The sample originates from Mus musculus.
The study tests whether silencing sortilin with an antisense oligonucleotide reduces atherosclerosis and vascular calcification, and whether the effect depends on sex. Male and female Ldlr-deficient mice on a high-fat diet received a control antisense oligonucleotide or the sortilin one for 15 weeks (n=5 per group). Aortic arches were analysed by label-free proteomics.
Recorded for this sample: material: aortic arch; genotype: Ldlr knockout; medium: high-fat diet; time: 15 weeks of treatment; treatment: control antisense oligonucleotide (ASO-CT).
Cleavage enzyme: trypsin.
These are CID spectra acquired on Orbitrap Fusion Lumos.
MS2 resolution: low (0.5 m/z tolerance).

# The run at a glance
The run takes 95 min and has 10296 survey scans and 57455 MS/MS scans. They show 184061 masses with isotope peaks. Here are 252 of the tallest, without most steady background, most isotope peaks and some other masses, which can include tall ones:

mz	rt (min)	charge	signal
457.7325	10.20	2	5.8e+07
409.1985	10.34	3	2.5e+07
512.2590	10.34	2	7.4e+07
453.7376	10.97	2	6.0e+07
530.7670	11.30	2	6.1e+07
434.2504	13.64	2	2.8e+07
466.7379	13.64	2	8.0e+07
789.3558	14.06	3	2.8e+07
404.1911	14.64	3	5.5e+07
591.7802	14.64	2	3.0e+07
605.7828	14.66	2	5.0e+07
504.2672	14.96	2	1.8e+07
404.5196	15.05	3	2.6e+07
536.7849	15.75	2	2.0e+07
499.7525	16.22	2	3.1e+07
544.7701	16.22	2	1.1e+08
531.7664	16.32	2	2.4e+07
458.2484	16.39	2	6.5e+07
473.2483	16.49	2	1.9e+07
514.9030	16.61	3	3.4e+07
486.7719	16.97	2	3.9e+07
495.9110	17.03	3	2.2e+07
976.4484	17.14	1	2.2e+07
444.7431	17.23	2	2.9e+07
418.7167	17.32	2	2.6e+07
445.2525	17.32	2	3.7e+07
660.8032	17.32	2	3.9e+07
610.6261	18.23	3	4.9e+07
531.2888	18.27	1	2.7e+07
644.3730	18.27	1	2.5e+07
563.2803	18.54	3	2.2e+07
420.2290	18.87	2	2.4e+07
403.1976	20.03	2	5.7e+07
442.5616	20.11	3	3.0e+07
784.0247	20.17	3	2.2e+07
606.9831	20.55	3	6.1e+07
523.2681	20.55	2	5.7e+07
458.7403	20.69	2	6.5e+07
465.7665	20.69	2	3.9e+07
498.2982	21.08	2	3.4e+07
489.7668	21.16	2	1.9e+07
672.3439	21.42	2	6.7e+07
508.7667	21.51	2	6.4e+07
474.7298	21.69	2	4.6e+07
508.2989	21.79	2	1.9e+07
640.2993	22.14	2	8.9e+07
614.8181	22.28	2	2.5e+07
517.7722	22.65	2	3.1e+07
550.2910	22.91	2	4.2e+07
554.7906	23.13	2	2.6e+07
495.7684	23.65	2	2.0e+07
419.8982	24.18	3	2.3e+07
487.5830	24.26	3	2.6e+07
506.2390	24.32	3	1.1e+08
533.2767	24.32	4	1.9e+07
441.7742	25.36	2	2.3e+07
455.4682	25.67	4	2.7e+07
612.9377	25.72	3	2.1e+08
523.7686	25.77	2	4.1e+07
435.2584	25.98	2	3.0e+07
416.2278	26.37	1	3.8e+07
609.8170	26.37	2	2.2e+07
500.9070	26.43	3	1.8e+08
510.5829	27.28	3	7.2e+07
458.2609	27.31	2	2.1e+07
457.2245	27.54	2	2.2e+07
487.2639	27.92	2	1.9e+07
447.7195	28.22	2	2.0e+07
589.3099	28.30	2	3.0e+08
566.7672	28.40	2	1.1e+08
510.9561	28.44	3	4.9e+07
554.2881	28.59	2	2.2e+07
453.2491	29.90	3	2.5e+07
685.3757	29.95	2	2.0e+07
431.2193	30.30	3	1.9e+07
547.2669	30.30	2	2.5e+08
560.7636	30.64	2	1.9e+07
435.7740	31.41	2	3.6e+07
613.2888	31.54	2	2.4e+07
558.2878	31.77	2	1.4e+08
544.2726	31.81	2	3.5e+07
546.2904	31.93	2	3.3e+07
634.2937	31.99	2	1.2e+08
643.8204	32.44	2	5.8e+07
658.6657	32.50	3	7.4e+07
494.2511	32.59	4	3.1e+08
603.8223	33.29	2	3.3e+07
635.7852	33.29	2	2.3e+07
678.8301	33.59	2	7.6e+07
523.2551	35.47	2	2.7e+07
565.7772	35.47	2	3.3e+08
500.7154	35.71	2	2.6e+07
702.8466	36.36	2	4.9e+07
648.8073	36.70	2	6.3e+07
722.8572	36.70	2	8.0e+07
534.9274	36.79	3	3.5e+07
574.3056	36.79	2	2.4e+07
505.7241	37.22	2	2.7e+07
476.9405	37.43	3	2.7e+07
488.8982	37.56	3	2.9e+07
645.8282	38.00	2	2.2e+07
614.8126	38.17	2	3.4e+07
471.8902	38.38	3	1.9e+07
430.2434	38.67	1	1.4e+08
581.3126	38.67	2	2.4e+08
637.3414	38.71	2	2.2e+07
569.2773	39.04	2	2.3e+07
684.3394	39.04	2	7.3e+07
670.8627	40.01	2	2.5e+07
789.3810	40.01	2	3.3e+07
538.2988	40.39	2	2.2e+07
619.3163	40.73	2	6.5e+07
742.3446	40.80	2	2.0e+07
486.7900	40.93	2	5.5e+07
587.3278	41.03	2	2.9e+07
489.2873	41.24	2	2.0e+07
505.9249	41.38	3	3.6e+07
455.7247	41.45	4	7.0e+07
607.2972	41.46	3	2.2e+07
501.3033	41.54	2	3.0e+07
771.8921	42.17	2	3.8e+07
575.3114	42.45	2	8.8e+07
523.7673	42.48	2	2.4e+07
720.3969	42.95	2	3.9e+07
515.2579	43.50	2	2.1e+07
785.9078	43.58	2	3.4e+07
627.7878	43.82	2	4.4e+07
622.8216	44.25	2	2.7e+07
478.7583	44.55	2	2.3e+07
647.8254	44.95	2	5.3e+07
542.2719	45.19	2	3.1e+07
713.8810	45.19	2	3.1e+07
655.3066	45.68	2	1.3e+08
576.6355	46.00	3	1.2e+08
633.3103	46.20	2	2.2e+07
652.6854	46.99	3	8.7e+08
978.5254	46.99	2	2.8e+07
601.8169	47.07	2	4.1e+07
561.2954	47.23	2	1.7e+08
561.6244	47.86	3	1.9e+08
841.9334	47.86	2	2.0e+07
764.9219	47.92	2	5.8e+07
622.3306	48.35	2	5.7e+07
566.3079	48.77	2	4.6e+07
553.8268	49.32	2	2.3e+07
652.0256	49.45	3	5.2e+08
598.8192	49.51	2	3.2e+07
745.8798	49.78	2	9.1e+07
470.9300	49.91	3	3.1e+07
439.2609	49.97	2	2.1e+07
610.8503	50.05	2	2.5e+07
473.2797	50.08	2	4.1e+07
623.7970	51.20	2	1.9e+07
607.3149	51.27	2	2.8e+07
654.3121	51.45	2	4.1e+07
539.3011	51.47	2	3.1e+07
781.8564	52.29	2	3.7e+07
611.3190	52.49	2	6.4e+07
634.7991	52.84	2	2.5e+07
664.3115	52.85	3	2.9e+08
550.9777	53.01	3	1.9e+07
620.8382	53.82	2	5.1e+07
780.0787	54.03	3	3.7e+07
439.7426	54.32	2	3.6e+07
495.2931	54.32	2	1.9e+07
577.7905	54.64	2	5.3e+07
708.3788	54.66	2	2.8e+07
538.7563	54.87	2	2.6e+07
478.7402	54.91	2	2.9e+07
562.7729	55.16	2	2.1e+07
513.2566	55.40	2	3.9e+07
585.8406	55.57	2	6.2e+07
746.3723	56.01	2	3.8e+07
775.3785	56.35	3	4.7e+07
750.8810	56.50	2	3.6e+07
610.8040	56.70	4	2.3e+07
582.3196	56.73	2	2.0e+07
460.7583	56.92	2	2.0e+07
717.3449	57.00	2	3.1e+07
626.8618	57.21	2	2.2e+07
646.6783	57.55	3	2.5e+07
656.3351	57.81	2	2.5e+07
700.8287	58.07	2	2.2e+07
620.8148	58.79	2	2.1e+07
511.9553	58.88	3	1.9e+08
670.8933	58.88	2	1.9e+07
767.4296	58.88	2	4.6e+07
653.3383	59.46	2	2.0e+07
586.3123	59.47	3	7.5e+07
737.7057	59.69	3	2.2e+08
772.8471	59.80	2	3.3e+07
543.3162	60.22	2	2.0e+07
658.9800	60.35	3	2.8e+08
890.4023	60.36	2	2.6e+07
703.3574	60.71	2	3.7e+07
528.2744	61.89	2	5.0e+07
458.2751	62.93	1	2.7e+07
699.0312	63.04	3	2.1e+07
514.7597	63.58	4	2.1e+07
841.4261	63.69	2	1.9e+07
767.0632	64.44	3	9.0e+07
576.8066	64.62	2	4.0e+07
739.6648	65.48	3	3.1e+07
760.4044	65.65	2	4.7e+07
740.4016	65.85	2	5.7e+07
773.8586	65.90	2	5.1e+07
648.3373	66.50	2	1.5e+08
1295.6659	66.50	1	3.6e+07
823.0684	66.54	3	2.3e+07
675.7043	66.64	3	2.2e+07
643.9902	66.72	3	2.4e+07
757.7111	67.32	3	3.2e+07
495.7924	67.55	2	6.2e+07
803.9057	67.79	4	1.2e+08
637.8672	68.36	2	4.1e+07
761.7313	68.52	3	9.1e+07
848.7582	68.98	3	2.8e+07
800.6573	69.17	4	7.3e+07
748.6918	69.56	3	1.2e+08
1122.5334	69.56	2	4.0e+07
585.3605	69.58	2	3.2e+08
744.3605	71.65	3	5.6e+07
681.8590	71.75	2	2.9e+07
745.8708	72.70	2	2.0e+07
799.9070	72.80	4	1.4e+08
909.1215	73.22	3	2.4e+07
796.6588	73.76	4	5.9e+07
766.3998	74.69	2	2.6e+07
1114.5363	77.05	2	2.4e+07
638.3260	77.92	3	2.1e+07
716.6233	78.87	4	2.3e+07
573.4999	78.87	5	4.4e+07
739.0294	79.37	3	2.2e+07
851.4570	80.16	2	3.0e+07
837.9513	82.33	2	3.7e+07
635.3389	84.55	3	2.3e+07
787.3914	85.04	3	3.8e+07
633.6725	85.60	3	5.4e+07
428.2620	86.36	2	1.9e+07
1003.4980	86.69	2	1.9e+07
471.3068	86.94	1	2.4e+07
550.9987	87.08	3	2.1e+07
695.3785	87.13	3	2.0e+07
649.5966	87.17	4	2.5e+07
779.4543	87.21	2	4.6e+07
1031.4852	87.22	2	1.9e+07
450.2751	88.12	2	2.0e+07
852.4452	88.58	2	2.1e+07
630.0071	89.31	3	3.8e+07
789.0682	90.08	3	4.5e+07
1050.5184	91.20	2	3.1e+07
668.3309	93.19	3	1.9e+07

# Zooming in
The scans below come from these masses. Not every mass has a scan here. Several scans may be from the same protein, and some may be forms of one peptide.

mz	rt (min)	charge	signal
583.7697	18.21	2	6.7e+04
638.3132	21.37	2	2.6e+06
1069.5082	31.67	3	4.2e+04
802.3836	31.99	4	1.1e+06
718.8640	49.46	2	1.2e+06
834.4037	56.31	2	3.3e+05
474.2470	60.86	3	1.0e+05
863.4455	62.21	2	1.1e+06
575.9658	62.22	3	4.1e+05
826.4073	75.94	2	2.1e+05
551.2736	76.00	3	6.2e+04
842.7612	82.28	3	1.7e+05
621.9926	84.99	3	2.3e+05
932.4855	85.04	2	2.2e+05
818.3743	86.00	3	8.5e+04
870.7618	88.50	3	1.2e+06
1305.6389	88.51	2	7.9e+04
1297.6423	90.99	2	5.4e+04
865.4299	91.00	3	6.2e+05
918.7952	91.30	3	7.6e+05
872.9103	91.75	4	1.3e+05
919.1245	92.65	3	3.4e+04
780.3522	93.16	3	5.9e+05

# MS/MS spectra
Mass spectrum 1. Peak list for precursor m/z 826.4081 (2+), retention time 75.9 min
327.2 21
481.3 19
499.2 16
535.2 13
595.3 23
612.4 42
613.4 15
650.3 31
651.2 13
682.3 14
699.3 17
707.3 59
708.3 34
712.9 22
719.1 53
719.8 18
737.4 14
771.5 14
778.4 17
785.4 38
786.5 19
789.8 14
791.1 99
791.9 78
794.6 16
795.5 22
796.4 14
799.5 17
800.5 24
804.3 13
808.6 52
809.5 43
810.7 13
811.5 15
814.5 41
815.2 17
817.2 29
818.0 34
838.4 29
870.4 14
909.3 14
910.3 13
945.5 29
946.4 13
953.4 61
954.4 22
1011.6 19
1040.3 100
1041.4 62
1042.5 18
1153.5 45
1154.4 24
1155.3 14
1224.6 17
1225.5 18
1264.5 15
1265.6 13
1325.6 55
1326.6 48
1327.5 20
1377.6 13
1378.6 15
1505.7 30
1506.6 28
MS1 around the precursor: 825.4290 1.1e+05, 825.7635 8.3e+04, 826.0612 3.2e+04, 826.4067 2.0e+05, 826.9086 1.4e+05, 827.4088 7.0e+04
Fragment ions: 535.2 y4, 650.3 y5, 707.3 y6, 838.4 y7, 953.4 y8, 1040.3 y9, 1153.5 y10, 1224.6 y11, 1325.6 y12, 712.9 y13^2, 327.2 b3, 499.2 b5, 612.4 b6, 699.3 b7, 814.5 b8, 945.5 b9, 1264.5 b12, 1377.6 b13, 1505.7 b14, 481.3 b5-18, 595.3 b6-17, 682.3 b7-17, 817.2 p-18^2, 613.4 b6 M+1, 651.2 y5 M+1, 708.3 y6 M+1, 946.4 b9 M+1, 954.4 y8 M+1, 1041.4 y9 M+1, 1154.4 y10 M+1, 1265.6 b12 M+1, 1326.6 y12 M+1, 1506.6 b14 M+1
Peptide candidates: {"NLVTALSDMGDM(+15.99)LQK": "99%"}
From: Collagen alpha-1(XV) chain (Col15a1, O35206)

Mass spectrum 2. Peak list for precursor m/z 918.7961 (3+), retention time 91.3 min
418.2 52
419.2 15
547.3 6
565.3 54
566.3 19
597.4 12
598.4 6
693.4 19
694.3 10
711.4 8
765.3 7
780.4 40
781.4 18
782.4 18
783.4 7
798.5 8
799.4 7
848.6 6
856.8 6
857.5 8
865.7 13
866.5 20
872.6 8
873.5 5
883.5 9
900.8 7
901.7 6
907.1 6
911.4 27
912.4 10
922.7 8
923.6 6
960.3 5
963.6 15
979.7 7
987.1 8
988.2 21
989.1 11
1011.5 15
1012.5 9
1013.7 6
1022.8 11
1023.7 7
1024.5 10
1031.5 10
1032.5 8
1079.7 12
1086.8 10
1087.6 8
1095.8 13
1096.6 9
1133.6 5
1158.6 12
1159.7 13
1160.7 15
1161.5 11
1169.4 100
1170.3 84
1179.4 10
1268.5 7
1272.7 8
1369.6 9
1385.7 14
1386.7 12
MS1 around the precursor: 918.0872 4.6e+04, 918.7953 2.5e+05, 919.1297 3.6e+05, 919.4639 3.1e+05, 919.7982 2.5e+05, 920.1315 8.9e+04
Fragment ions: 418.2 y4, 565.3 y5, 780.4 y7, 911.4 y8, 1024.5 y9, 1268.5 y11, 1369.6 y12, 872.6 y15^2, 987.1 y17^2, 1079.7 y19^2, 597.4 b5, 711.4 b6, 782.4 b7, 883.5 b8, 1011.5 b9, 1158.6 b10, 1272.7 b11, 1385.7 b12, 922.7 b16^2, 988.2 b17^2, 1031.5 b18^2, 1095.8 b19^2, 1169.4 b20^2, 547.3 y5-18, 765.3 b7-17, 1022.8 y18^2 or b18-18^2, 419.2 y4 M+1, 566.3 y5 M+1, 598.4 b5 M+1, 781.4 y7 M+1, 783.4 b7 M+1, 912.4 y8 M+1, 1012.5 b9 M+1, 1386.7 b12 M+1
Peptide candidates: {"LLQELNATQFNITDEIMSQFPSSK": "99%"}
From: Transforming growth factor beta-1-induced transcript 1 protein (Tgfb1i1, Q62219)

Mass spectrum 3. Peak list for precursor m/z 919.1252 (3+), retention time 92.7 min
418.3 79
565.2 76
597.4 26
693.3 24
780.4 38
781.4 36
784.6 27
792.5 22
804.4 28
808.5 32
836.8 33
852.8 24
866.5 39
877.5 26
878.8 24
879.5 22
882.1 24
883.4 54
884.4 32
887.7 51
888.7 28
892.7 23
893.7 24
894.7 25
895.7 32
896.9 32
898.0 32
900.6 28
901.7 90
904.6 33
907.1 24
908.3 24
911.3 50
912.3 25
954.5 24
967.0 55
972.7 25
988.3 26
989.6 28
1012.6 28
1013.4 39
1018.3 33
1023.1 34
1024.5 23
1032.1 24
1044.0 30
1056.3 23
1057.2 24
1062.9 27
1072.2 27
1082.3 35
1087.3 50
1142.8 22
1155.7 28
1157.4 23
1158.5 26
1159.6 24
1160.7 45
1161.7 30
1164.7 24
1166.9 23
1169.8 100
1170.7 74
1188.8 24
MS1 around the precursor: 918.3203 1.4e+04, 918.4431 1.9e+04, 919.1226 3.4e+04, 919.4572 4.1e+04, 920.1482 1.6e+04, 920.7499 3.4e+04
Fragment ions: 418.3 y4, 565.2 y5, 693.3 y6, 780.4 y7, 911.3 y8, 1024.5 y9, 1023.1 y18^2, 597.4 b5, 883.4 b8, 1012.6 b9, 866.5 b15^2, 1032.1 b18^2, 1169.8 b20^2, 1160.7 b20-18^2, 884.4 b8 M+1, 912.3 y8 M+1
Peptide candidates: {"LLQELNATQ(+0.98)FNITDEIMSQFPSSK": "35%", "LLQELN(+0.98)ATQFNITDEIMSQFPSSK": "25%", "LLQELNATQFN(+0.98)ITDEIMSQFPSSK": "15%", "LLQ(+0.98)ELNATQFNITDEIMSQFPSSK": "5%"}
From: Transforming growth factor beta-1-induced transcript 1 protein (Tgfb1i1, Q62219)

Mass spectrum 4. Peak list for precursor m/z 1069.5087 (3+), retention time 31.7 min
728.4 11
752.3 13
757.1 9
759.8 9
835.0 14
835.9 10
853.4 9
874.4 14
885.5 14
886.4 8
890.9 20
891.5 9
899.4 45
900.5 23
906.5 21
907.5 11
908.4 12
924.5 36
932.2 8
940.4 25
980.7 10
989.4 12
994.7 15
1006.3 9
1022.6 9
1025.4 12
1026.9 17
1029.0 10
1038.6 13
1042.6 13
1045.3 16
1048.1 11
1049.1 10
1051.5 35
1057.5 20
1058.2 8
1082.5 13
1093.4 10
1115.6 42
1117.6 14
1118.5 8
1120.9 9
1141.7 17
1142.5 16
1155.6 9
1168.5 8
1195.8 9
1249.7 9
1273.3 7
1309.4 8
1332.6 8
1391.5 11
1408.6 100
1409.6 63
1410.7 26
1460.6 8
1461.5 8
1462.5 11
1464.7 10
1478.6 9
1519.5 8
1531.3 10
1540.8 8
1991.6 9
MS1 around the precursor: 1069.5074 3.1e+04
Fragment ions: 752.3 y8, 1025.4 y11, 1082.5 y12, 1408.6 y15, 1093.4 y22^2, 1141.7 y23^2, 1460.6 y29^2, 924.5 b8, 899.4 b16^2, 757.1 b21^3, 906.5 b8-18, 907.5 b8-18 M+1, 1409.6 y15 M+1
Peptide candidates: {"ERPPETLTPPPPYGHQPQTGSGESSGTTGDK with an M+1 precursor": "90%"}
From: Transforming growth factor beta-1-induced transcript 1 protein (Tgfb1i1, Q62219)

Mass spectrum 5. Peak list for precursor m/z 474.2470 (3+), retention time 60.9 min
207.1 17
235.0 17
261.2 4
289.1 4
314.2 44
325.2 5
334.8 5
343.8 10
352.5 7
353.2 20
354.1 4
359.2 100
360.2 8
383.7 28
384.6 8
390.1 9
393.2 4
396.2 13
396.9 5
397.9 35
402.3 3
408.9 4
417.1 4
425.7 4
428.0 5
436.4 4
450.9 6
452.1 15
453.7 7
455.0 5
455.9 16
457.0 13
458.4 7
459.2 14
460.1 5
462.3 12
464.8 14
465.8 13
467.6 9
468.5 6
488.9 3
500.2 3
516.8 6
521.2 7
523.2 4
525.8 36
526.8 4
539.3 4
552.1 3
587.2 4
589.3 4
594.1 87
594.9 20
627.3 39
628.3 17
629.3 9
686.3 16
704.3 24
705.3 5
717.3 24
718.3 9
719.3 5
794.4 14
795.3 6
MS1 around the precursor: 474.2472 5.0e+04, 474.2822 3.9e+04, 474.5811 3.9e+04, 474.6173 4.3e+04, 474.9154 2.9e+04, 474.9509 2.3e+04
Fragment ions: 289.1 y2, 390.1 y3, 521.2 y4, 717.3 y6, 359.2 y6^2, 408.9 y7^2, 452.1 y8^2, 525.8 y9^2, 704.3 b7, 500.2 b5-18, 343.8 b7-18^2, 705.3 b7 M+1, 718.3 y6 M+1
Peptide candidates: {"EAAVFSVPVMTNR": "99%"}
From: Collagen alpha-1(XV) chain (Col15a1, O35206)

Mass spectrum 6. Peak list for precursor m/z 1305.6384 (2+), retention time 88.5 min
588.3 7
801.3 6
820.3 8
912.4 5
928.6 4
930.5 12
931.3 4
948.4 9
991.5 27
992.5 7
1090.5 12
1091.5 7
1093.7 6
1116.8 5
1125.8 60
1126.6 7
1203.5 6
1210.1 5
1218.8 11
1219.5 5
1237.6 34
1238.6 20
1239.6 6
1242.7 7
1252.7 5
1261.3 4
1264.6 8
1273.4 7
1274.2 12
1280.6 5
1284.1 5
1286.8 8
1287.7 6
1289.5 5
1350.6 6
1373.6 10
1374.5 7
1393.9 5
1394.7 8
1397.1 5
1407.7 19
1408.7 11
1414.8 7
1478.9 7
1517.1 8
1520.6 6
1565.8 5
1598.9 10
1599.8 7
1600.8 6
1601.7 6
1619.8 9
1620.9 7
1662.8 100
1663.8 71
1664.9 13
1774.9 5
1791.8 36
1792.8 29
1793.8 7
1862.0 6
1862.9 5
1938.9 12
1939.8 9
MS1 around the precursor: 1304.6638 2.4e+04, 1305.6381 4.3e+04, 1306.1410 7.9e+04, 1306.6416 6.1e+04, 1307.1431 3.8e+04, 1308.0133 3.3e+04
Fragment ions: 820.3 y8, 991.5 y10, 1090.5 y11, 1237.6 y12, 1350.6 y13, 1407.7 y14, 1565.8 y16, 1662.8 y17, 1791.8 y18, 1938.9 y19, 1125.8 y22^2, 1218.8 y23^2, 948.4 b8, 1203.5 b11, 1373.6 b13, 1520.6 b14, 1619.8 b15, 1862.0 b18, 1219.5 y12-18, 1774.9 y18-17, 801.3 b7-18, 930.5 b8-18, 992.5 y10 M+1, 1091.5 y11 M+1, 1238.6 y12 M+1, 1374.5 b13 M+1, 1408.7 y14 M+1, 1620.9 b15 M+1, 1663.8 y17 M+1, 1792.8 y18 M+1, 1862.9 b18 M+1, 1939.8 y19 M+1
Peptide candidates: {"SSWPLTFEPSAGIFVGNAGAM(+15.99)GLER": "99%"}
From: Collagen alpha-1(XV) chain (Col15a1, O35206)

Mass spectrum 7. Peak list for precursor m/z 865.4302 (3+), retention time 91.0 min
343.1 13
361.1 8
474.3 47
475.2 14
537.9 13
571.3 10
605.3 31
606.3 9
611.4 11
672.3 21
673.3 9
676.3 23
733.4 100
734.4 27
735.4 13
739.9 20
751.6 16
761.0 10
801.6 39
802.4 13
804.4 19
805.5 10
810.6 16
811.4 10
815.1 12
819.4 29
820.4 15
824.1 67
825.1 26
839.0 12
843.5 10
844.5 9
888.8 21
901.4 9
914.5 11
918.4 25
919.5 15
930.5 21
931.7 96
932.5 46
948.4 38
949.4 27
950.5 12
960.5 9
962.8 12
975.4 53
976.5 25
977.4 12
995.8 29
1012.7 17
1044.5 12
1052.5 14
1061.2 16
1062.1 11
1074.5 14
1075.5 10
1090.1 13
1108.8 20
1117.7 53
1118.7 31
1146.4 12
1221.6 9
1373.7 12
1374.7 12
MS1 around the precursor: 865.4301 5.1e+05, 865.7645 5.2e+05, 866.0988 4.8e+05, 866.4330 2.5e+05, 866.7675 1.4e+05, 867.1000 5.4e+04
Against scan 6, this peptide measures about 15.99 Da lighter. Shared peaks include scan 6's b8 and b13. Shifted by that mass, divided by the ion's charge: that scan's y8 to 804.4, y10 to 975.4, y11 to 1074.5, y12 to 1221.6, y22^2 to 1117.7.
Fragment ions: 474.3 y4, 605.3 y5, 676.3 y6, 733.4 y7, 804.4 y8, 918.4 y9, 975.4 y10, 1074.5 y11, 537.9 y11^2, 1221.6 y12, 611.4 y12^2, 824.1 y17^2, 888.8 y18^2, 1012.7 y20^2, 1117.7 y22^2, 361.1 b3, 571.3 b5, 672.3 b6, 819.4 b7, 948.4 b8, 1373.7 b13, 761.0 b14^2, 810.6 b15^2, 839.0 b16^2, 931.7 b18^2, 995.8 b20^2, 1061.2 b21^2, 901.4 y9-17, 1374.7 y14-17, 343.1 b3-18, 930.5 b8-18, 801.6 b15-18^2, 475.2 y4 M+1, 606.3 y5 M+1, 673.3 b6 M+1, 734.4 y7 M+1, 805.5 y8 M+1, 820.4 b7 M+1, 919.5 y9 M+1, 949.4 b8 M+1, 976.5 y10 M+1, 1075.5 y11 M+1
Peptide candidates: {"SSWPLTFEPSAGIFVGNAGAMGLER": "99%"}
From: Collagen alpha-1(XV) chain (Col15a1, O35206)

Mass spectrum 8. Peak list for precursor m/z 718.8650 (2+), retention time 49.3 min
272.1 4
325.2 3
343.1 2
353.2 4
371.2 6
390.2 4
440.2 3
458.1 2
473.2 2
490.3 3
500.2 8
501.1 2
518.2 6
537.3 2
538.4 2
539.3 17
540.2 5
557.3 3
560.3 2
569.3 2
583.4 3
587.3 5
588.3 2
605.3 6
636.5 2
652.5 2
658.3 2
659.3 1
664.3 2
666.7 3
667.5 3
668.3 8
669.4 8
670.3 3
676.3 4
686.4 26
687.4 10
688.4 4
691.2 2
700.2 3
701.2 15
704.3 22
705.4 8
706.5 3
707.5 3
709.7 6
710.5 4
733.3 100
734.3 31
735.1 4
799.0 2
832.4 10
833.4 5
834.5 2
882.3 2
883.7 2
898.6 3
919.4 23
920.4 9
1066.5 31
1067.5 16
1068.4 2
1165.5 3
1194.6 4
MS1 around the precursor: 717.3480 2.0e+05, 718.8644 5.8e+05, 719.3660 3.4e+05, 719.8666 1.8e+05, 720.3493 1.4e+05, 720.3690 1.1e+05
Compared with scan 5, the neutral mass is about 16.00 Da heavier. The peaks in common include scan 5's b7 and y3. Shifted by that mass: that scan's y4 to 537.3, y6 to 733.3.
Fragment ions: 390.2 y3, 537.3 y4, 733.3 y6, 832.4 y7, 919.4 y8, 1066.5 y9, 1165.5 y10, 583.4 y10^2, 371.2 b4, 518.2 b5, 605.3 b6, 704.3 b7, 353.2 b4-18, 500.2 b5-18, 587.3 b6-18, 686.4 b7-18, 343.1 a4, 490.3 a5, 676.3 a7, 501.1 b5-18 M+1, 588.3 b6-18 M+1, 687.4 b7-18 M+1, 705.4 b7 M+1, 734.3 y6 M+1, 833.4 y7 M+1, 920.4 y8 M+1, 1067.5 y9 M+1
Peptide candidates: {"EAAVFSVPVM(+15.99)TNR": "99%"}
From: Collagen alpha-1(XV) chain (Col15a1, O35206)

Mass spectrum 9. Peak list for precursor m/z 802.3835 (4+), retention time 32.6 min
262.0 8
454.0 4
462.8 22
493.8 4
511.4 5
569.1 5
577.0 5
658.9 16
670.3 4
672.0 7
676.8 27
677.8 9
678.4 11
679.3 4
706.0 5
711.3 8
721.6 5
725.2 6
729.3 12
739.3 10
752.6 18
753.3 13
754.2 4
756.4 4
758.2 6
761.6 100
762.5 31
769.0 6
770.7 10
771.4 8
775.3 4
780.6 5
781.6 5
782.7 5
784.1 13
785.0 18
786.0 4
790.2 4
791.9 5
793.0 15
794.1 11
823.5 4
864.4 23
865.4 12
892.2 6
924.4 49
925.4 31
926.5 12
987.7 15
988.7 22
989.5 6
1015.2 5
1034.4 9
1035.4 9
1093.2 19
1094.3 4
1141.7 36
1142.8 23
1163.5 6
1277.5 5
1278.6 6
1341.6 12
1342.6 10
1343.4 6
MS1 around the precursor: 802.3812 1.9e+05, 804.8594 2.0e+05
Fragment ions: 262.0 y2, 752.6 y8, 769.0 y16^2, 1093.2 y22^2, 729.3 y22^3, 1141.7 y23^2, 761.6 y23^3, 823.5 b7, 924.4 b8, 462.8 b8^2, 511.4 b9^2, 864.4 y9-17, 865.4 y9-17 M+1, 925.4 b8 M+1
Peptide candidates: {"ERPPETLTPPPPYGHQPQTGSGESSGTTGDK with an M+1 precursor": "85%"}
From: Transforming growth factor beta-1-induced transcript 1 protein (Tgfb1i1, Q62219)

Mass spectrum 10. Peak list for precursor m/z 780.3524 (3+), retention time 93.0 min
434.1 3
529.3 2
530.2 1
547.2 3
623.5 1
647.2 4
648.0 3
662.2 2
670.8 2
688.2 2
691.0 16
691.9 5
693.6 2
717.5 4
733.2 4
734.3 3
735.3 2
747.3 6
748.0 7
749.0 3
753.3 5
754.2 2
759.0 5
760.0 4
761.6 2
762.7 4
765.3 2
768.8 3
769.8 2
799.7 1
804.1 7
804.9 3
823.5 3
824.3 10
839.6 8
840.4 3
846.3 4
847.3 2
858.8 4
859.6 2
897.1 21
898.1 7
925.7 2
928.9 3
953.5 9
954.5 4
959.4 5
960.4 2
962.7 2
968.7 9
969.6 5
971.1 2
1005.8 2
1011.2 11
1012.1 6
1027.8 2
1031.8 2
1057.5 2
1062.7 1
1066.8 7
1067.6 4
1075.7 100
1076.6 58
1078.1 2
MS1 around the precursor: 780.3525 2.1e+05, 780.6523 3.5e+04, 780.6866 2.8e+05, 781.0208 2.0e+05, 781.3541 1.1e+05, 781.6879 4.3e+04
Fragment ions: 647.2 y11^2, 691.0 y12^2, 747.3 y13^2, 839.6 y15^2, 897.1 y16^2, 953.5 y17^2, 1011.2 y18^2, 1075.7 y19^2, 434.1 b3, 547.2 b4, 662.2 b5, 733.2 b6, 846.3 b7, 959.4 b8, 847.3 b7 M+1, 960.4 b8 M+1
Peptide candidates: {"(+42.01)-M(+15.99)EDLDALLSDLETTTSHM(+15.99)SR": "99%"}
From: Transforming growth factor beta-1-induced transcript 1 protein (Tgfb1i1, Q62219)

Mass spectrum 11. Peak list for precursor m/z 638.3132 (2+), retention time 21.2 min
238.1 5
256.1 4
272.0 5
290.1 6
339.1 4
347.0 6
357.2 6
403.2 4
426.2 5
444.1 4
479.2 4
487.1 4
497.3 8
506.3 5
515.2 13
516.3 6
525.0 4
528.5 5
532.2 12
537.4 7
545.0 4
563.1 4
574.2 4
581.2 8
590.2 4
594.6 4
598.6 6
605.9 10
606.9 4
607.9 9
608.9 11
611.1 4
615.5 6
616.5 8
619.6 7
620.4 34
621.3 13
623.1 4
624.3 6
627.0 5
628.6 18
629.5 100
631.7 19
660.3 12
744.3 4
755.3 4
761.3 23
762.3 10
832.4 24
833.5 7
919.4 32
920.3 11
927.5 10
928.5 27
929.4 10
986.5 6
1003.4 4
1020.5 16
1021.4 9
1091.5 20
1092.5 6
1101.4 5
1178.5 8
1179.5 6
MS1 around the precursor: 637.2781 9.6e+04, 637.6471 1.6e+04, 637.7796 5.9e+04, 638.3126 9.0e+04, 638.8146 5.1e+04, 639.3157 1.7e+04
Fragment ions: 290.1 y2, 403.2 y3, 532.2 y4, 660.3 y5, 761.3 y6, 832.4 y7, 919.4 y8, 1020.5 y9, 1091.5 y10, 1178.5 y11, 256.1 b3, 357.2 b4, 444.1 b5, 515.2 b6, 986.5 b10, 1101.4 b11, 272.0 y2-18, 1003.4 y9-17, 238.1 b3-18, 339.1 b4-18, 426.2 b5-18, 497.3 b6-18, 629.5 p-18^2, 516.3 b6 M+1, 762.3 y6 M+1, 833.5 y7 M+1, 920.3 y8 M+1, 1021.4 y9 M+1, 1092.5 y10 M+1, 1179.5 y11 M+1
Peptide candidates: {"PSATSATQELDR": "99%"}
From: Transforming growth factor beta-1-induced transcript 1 protein (Tgfb1i1, Q62219)

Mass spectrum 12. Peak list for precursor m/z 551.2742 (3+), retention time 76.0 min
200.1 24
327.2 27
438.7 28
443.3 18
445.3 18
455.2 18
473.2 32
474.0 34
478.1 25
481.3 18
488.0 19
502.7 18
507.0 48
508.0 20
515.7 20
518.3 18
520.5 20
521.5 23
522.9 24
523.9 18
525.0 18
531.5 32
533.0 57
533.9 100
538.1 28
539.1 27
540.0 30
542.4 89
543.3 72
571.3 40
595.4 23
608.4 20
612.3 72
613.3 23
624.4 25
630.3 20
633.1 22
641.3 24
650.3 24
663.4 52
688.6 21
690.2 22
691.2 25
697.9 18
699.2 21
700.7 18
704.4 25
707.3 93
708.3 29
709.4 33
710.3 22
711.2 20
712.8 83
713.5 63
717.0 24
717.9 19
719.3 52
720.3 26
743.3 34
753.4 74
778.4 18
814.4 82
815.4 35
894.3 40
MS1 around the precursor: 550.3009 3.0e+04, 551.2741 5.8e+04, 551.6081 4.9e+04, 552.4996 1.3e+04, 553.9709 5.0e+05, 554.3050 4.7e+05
Same neutral mass as scan 1, at another charge and at about the same time. The peaks in common include scan 1's b3, b6, b8, y5, y6 and y13^2.
Fragment ions: 650.3 y5, 707.3 y6, 520.5 y9^2, 663.4 y12^2, 712.8 y13^2, 327.2 b3, 612.3 b6, 814.4 b8, 473.2 b9^2, 753.4 b14^2, 690.2 y6-17, 481.3 b5-18, 200.1 a2, 613.3 b6 M+1, 708.3 y6 M+1, 815.4 b8 M+1
Peptide candidates: {"NLVTALSDMGDM(+15.99)LQK": "99%"}
From: Collagen alpha-1(XV) chain (Col15a1, O35206)

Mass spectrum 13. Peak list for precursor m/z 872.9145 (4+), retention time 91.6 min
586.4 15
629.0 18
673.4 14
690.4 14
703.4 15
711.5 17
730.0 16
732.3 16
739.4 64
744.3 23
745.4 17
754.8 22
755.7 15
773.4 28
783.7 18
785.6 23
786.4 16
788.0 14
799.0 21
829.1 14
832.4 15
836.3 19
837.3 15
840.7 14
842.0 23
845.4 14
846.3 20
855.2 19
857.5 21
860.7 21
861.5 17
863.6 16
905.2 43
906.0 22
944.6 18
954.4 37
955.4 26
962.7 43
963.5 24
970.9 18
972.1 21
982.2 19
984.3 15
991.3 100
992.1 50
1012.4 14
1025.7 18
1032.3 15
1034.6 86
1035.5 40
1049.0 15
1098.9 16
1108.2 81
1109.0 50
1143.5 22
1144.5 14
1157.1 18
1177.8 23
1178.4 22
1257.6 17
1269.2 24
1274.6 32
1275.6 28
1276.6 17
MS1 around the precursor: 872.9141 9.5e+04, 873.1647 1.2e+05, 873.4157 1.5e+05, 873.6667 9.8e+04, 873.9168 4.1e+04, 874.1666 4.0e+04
Fragment ions: 744.3 y6, 857.5 y7, 954.4 y8, 905.2 y16^2, 962.7 y17^2, 991.3 y18^2, 1034.6 y19^2, 1108.2 y20^2, 739.4 y20^3, 773.4 b7, 1274.6 b11, 1143.5 b10-18 or b21^2, 955.4 y8 M+1, 1275.6 b11 M+1
Peptide candidates: {"GQVLFNNWDSIFSGDGGQFNTHIPIYSFDGR": "90%"}
From: Collagen alpha-1(XV) chain (Col15a1, O35206)

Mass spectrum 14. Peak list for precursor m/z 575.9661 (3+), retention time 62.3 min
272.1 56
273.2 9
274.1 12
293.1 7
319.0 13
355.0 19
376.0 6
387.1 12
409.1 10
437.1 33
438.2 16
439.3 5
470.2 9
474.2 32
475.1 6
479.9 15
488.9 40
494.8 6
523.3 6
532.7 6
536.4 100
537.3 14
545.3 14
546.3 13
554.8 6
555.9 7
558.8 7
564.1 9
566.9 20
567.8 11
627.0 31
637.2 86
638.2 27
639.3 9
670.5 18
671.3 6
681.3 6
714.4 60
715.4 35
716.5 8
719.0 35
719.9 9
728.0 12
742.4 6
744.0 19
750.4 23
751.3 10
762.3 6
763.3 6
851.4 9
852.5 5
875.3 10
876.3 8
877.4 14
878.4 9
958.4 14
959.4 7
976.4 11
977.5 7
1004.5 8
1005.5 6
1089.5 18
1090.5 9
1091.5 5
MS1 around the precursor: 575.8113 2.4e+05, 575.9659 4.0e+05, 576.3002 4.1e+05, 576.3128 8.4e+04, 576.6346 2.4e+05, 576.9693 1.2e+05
Fragment ions: 272.1 y2, 387.1 y3, 474.2 y4, 637.2 y5, 750.4 y6, 851.4 y7, 762.3 b7, 875.3 b8, 976.4 b9, 488.9 b9^2, 1089.5 b10, 545.3 b10^2, 627.0 b11^2, 670.5 b12^2, 728.0 b13^2, 958.4 b9-18, 479.9 b9-18^2, 536.4 b10-18^2, 719.0 b13-18^2, 475.1 y4 M+1, 638.2 y5 M+1, 751.3 y6 M+1, 852.5 y7 M+1, 977.5 b9 M+1, 1090.5 b10 M+1
Peptide candidates: {"FTGSIQQLTIYSDPR": "99%"}
From: Collagen alpha-1(XV) chain (Col15a1, O35206)

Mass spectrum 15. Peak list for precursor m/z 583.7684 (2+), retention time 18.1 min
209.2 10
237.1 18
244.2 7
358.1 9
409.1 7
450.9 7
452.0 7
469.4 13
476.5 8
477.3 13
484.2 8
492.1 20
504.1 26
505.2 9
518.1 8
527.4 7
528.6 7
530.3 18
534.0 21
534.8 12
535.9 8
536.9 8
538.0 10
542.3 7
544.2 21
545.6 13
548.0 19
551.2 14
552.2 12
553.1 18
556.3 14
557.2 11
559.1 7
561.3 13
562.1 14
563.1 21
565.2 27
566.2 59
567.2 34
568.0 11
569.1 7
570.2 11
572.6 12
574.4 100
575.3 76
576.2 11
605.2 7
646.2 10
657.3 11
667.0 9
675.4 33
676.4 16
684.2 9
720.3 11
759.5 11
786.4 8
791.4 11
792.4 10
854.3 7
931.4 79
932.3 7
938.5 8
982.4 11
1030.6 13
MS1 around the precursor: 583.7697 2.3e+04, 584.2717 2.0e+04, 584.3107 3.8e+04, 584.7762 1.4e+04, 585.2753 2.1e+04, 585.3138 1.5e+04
Fragment ions: 492.1 y4, 605.2 y5, 720.3 y6, 791.4 y7, 938.5 y8, 562.1 b5, 675.4 b6, 358.1 b3-18, 544.2 b5-18, 657.3 b6-18, 574.4 p-18^2, 676.4 b6 M+1
Peptide candidates: {"EVM(+15.99)ADLEESK": "99%"}
From: AMP deaminase 2 (Ampd2, Q9DBT5)

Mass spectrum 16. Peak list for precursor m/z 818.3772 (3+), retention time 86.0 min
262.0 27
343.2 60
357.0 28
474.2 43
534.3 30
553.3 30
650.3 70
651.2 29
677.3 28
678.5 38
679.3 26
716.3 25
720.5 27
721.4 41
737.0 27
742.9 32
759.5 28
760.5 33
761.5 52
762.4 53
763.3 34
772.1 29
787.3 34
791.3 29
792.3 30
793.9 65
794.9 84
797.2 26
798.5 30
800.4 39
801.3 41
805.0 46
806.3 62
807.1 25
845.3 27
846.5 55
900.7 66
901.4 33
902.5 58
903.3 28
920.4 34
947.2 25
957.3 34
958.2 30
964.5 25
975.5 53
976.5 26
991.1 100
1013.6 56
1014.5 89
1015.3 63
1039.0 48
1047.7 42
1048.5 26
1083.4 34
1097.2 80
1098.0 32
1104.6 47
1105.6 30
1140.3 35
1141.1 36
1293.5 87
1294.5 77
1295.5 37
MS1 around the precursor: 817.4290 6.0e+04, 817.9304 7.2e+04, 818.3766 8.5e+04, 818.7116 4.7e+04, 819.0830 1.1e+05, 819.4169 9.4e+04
Fragment ions: 650.3 y6, 721.4 y7, 964.5 y9, 1293.5 y12, 772.1 b6, 1013.6 b8, 902.5 b15^2, 1104.6 b19^2, 1140.3 b20^2, 651.2 y6 M+1, 1294.5 y12 M+1
Peptide candidates: {"AFEYNM(+15.99)QIFSELDQAGSM(+15.99)LAR": "90%"}
From: Heme oxygenase 2 (Hmox2, O70252)

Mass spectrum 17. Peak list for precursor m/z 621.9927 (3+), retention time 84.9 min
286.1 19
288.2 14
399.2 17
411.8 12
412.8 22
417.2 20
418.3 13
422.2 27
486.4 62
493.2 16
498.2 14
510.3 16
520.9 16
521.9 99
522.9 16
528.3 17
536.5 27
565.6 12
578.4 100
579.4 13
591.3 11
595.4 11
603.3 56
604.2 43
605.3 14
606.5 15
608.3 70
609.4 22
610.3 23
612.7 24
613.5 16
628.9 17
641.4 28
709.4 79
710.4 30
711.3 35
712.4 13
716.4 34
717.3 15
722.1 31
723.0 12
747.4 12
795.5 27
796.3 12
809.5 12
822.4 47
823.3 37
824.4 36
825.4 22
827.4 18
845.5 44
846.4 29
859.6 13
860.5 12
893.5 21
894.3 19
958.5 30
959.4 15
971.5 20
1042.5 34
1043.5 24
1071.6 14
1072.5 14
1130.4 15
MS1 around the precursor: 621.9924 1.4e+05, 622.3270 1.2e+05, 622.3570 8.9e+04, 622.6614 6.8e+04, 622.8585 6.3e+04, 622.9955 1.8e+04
Fragment ions: 422.2 y3, 493.2 y4, 608.3 y5, 709.4 y6, 822.4 y7, 411.8 y7^2, 893.5 y8, 520.9 y9^2, 827.4 y16^2, 498.2 b5, 711.3 b8, 412.8 b9^2, 971.5 b10, 486.4 b10^2, 1042.5 b11, 521.9 b11^2, 578.4 b12^2, 628.9 b13^2, 722.1 b15^2, 795.5 b16^2, 859.6 b17^2, 591.3 y5-17, 609.4 y5 M+1, 710.4 y6 M+1, 712.4 b8 M+1, 1043.5 b11 M+1
Peptide candidates: {"PNSAQGGVLFAITDAFQK": "99%"}
From: Collagen alpha-1(XV) chain (Col15a1, O35206)

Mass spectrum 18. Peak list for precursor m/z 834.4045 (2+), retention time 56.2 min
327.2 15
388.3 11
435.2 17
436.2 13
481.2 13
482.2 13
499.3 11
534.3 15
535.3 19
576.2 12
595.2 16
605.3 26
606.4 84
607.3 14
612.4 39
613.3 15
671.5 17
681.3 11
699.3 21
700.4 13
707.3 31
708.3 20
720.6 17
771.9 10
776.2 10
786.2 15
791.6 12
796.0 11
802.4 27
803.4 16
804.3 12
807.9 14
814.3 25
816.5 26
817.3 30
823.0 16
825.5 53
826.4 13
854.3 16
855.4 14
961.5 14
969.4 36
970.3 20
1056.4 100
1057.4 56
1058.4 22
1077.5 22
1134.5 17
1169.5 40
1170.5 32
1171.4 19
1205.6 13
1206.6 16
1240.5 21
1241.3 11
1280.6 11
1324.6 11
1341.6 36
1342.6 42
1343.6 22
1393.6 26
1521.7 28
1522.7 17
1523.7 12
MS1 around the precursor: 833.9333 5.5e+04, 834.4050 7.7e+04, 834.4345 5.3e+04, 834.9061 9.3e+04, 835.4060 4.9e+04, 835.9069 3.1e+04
Relative to scan 1, this peptide measures about 15.99 Da heavier. Recurring here: that scan's b3, b5, b6, b7, b8, y4 and y6. Moved by the same mass: scan 1's b9 to 961.5, b12 to 1280.6, b13 to 1393.6, b14 to 1521.7, y7 to 854.3.
Fragment ions: 388.3 y3, 535.3 y4, 707.3 y6, 854.3 y7, 969.4 y8, 1056.4 y9, 1169.5 y10, 1240.5 y11, 1341.6 y12, 327.2 b3, 499.3 b5, 612.4 b6, 699.3 b7, 814.3 b8, 961.5 b9, 1280.6 b12, 1393.6 b13, 1521.7 b14, 481.2 b5-18, 595.2 b6-17, 825.5 p-18^2, 613.3 b6 M+1, 970.3 y8 M+1, 1057.4 y9 M+1, 1170.5 y10 M+1, 1241.3 y11 M+1, 1522.7 b14 M+1
Peptide candidates: {"NLVTALSDM(+15.99)GDM(+15.99)LQK": "99%"}
From: Collagen alpha-1(XV) chain (Col15a1, O35206)

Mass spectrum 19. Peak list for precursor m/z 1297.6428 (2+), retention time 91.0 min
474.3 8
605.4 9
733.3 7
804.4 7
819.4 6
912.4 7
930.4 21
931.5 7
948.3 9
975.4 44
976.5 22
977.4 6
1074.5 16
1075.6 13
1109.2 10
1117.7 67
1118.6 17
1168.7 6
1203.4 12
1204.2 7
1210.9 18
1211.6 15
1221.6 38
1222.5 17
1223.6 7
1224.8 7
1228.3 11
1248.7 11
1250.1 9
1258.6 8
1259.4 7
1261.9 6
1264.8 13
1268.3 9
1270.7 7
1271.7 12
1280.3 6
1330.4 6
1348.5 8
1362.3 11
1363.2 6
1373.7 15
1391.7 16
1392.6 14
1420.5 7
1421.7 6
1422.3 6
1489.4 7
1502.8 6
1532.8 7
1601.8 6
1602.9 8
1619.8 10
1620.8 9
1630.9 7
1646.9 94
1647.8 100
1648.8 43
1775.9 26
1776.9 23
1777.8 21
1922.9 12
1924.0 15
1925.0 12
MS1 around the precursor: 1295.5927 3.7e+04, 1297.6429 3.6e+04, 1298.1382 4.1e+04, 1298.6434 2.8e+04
The same neutral mass as scan 7, in a different charge state and at about the same time. Shared peaks include scan 7's y4, y5, y7, y8, y10, y11, y12 and y22^2.
Fragment ions: 474.3 y4, 605.4 y5, 733.3 y7, 804.4 y8, 975.4 y10, 1074.5 y11, 1221.6 y12, 1391.7 y14, 1646.9 y17, 1775.9 y18, 1922.9 y19, 1117.7 y22^2, 1210.9 y23^2, 819.4 b7, 948.3 b8, 1203.4 b11, 1619.8 b15, 1532.8 y16-17, 930.4 b8-18, 1502.8 b14-18, 1601.8 b15-18, 1373.7 b13 or y14-18, 931.5 b8-18 M+1, 976.5 y10 M+1, 1075.6 y11 M+1, 1222.5 y12 M+1, 1392.6 y14 M+1, 1620.8 b15 M+1, 1647.8 y17 M+1, 1776.9 y18 M+1, 1924.0 y19 M+1
Peptide candidates: {"SSWPLTFEPSAGIFVGNAGAMGLER": "99%"}
From: Collagen alpha-1(XV) chain (Col15a1, O35206)

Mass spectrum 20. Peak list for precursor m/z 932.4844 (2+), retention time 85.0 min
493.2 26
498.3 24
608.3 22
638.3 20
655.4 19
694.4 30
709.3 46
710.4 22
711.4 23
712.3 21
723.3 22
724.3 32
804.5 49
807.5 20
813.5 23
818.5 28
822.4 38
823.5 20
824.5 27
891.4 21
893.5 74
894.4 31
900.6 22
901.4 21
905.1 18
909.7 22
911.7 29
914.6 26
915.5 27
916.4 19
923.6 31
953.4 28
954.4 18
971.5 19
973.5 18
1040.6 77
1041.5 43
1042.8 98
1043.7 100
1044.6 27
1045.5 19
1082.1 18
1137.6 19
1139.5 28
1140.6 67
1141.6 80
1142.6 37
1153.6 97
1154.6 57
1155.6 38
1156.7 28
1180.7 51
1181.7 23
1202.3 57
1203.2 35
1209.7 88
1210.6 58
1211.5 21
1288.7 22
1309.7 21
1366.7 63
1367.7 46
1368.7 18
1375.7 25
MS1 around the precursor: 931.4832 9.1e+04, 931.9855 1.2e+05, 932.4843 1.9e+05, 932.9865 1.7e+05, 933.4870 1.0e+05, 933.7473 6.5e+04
Same neutral mass as scan 17, in a different charge state and at about the same time. Recurring here: that scan's b5, b8, b10, y4, y5, y6, y7 and y8.
Fragment ions: 493.2 y4, 608.3 y5, 709.3 y6, 822.4 y7, 893.5 y8, 1040.6 y9, 1153.6 y10, 1309.7 y12, 655.4 y12^2, 1366.7 y13, 498.3 b5, 711.4 b8, 824.5 b9, 971.5 b10, 694.4 b8-17, 807.5 b9-17, 1137.6 b12-18, 923.6 p-18^2, 710.4 y6 M+1, 823.5 y7 M+1, 894.4 y8 M+1, 1041.5 y9 M+1, 1154.6 y10 M+1, 1367.7 y13 M+1
Peptide candidates: {"PNSAQGGVLFAITDAFQK": "99%"}
From: Collagen alpha-1(XV) chain (Col15a1, O35206)

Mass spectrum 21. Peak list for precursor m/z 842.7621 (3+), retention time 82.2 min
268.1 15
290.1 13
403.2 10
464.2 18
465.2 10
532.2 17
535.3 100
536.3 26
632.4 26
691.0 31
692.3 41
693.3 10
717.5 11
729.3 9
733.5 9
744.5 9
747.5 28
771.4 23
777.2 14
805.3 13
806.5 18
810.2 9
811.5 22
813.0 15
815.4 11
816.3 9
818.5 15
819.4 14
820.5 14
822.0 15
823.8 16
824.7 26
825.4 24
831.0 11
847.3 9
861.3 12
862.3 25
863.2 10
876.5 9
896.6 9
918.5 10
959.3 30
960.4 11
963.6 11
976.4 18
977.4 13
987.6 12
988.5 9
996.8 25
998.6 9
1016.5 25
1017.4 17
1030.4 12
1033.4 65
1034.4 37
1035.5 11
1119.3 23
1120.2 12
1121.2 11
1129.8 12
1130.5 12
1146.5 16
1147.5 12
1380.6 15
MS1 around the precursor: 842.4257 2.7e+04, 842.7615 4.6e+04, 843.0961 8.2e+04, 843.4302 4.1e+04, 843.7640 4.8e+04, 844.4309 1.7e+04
Fragment ions: 290.1 y2, 403.2 y3, 532.2 y4, 692.3 y5, 805.3 y6, 862.3 y7, 976.4 y8, 1033.4 y9, 1146.5 y10, 996.8 y19^2, 1130.5 y22^2, 268.1 b3, 464.2 b5, 535.3 b6, 632.4 b7, 876.5 b9, 963.6 b10, 1380.6 b15, 691.0 b15^2, 747.5 b16^2, 861.3 b19^2, 1119.3 b23^2, 987.6 y19-18^2, 536.3 b6 M+1, 693.3 y5 M+1, 863.2 y7 M+1, 977.4 y8 M+1, 1034.4 y9 M+1, 1147.5 y10 M+1
Peptide candidates: {"PVAPVAPPFSSSSGVLGNGLC(+57.02)ELDR": "99%"}
From: Transforming growth factor beta-1-induced transcript 1 protein (Tgfb1i1, Q62219)

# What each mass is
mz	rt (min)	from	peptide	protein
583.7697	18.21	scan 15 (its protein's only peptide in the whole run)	EVM(+15.99)ADLEESK	Ampd2 (rests on one peptide)
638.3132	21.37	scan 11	PSATSATQELDR	Tgfb1i1
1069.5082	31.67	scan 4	ERPPETLTPPPPYGHQPQTGSGESSGTTGDK with an M+1 precursor	Tgfb1i1
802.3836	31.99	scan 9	ERPPETLTPPPPYGHQPQTGSGESSGTTGDK with an M+1 precursor	Tgfb1i1
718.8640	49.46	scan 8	EAAVFSVPVM(+15.99)TNR	Col15a1
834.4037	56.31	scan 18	NLVTALSDM(+15.99)GDM(+15.99)LQK	Col15a1
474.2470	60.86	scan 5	EAAVFSVPVMTNR	Col15a1
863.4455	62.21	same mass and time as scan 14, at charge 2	FTGSIQQLTIYSDPR	Col15a1
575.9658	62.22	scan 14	FTGSIQQLTIYSDPR	Col15a1
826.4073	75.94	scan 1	NLVTALSDMGDM(+15.99)LQK	Col15a1
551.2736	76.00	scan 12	NLVTALSDMGDM(+15.99)LQK	Col15a1
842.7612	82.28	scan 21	PVAPVAPPFSSSSGVLGNGLC(+57.02)ELDR	Tgfb1i1
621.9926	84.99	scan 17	PNSAQGGVLFAITDAFQK	Col15a1
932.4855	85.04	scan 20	PNSAQGGVLFAITDAFQK	Col15a1
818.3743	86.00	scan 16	AFEYNM(+15.99)QIFSELDQAGSM(+15.99)LAR	Hmox2
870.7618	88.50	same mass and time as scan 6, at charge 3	SSWPLTFEPSAGIFVGNAGAM(+15.99)GLER	Col15a1
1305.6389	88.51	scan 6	SSWPLTFEPSAGIFVGNAGAM(+15.99)GLER	Col15a1
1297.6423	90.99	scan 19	SSWPLTFEPSAGIFVGNAGAMGLER	Col15a1
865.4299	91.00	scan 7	SSWPLTFEPSAGIFVGNAGAMGLER	Col15a1
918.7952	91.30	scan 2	LLQELNATQFNITDEIMSQFPSSK	Tgfb1i1
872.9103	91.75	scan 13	GQVLFNNWDSIFSGDGGQFNTHIPIYSFDGR	Col15a1
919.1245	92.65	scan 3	LLQELNATQ(+0.98)FNITDEIMSQFPSSK (site uncertain)	Tgfb1i1
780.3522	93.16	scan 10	(+42.01)-M(+15.99)EDLDALLSDLETTTSHM(+15.99)SR	Tgfb1i1

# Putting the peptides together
- Scans 1, 5, 6, 7, 8, 12, 13, 14, 17, 18, 19 and 20: 6 peptides of Collagen alpha-1(XV) chain (Col15a1, O35206). These scans cover residues 99-116, 148-160, 190-229, 1112-1126 and 1259-1289 of its 1367 residues.
- Scans 2, 3, 4, 9, 10, 11 and 21: 5 peptides of Transforming growth factor beta-1-induced transcript 1 protein (Tgfb1i1, Q62219). These scans cover residues 1-20, 26-56, 71-119 and 149-160 of its 461 residues.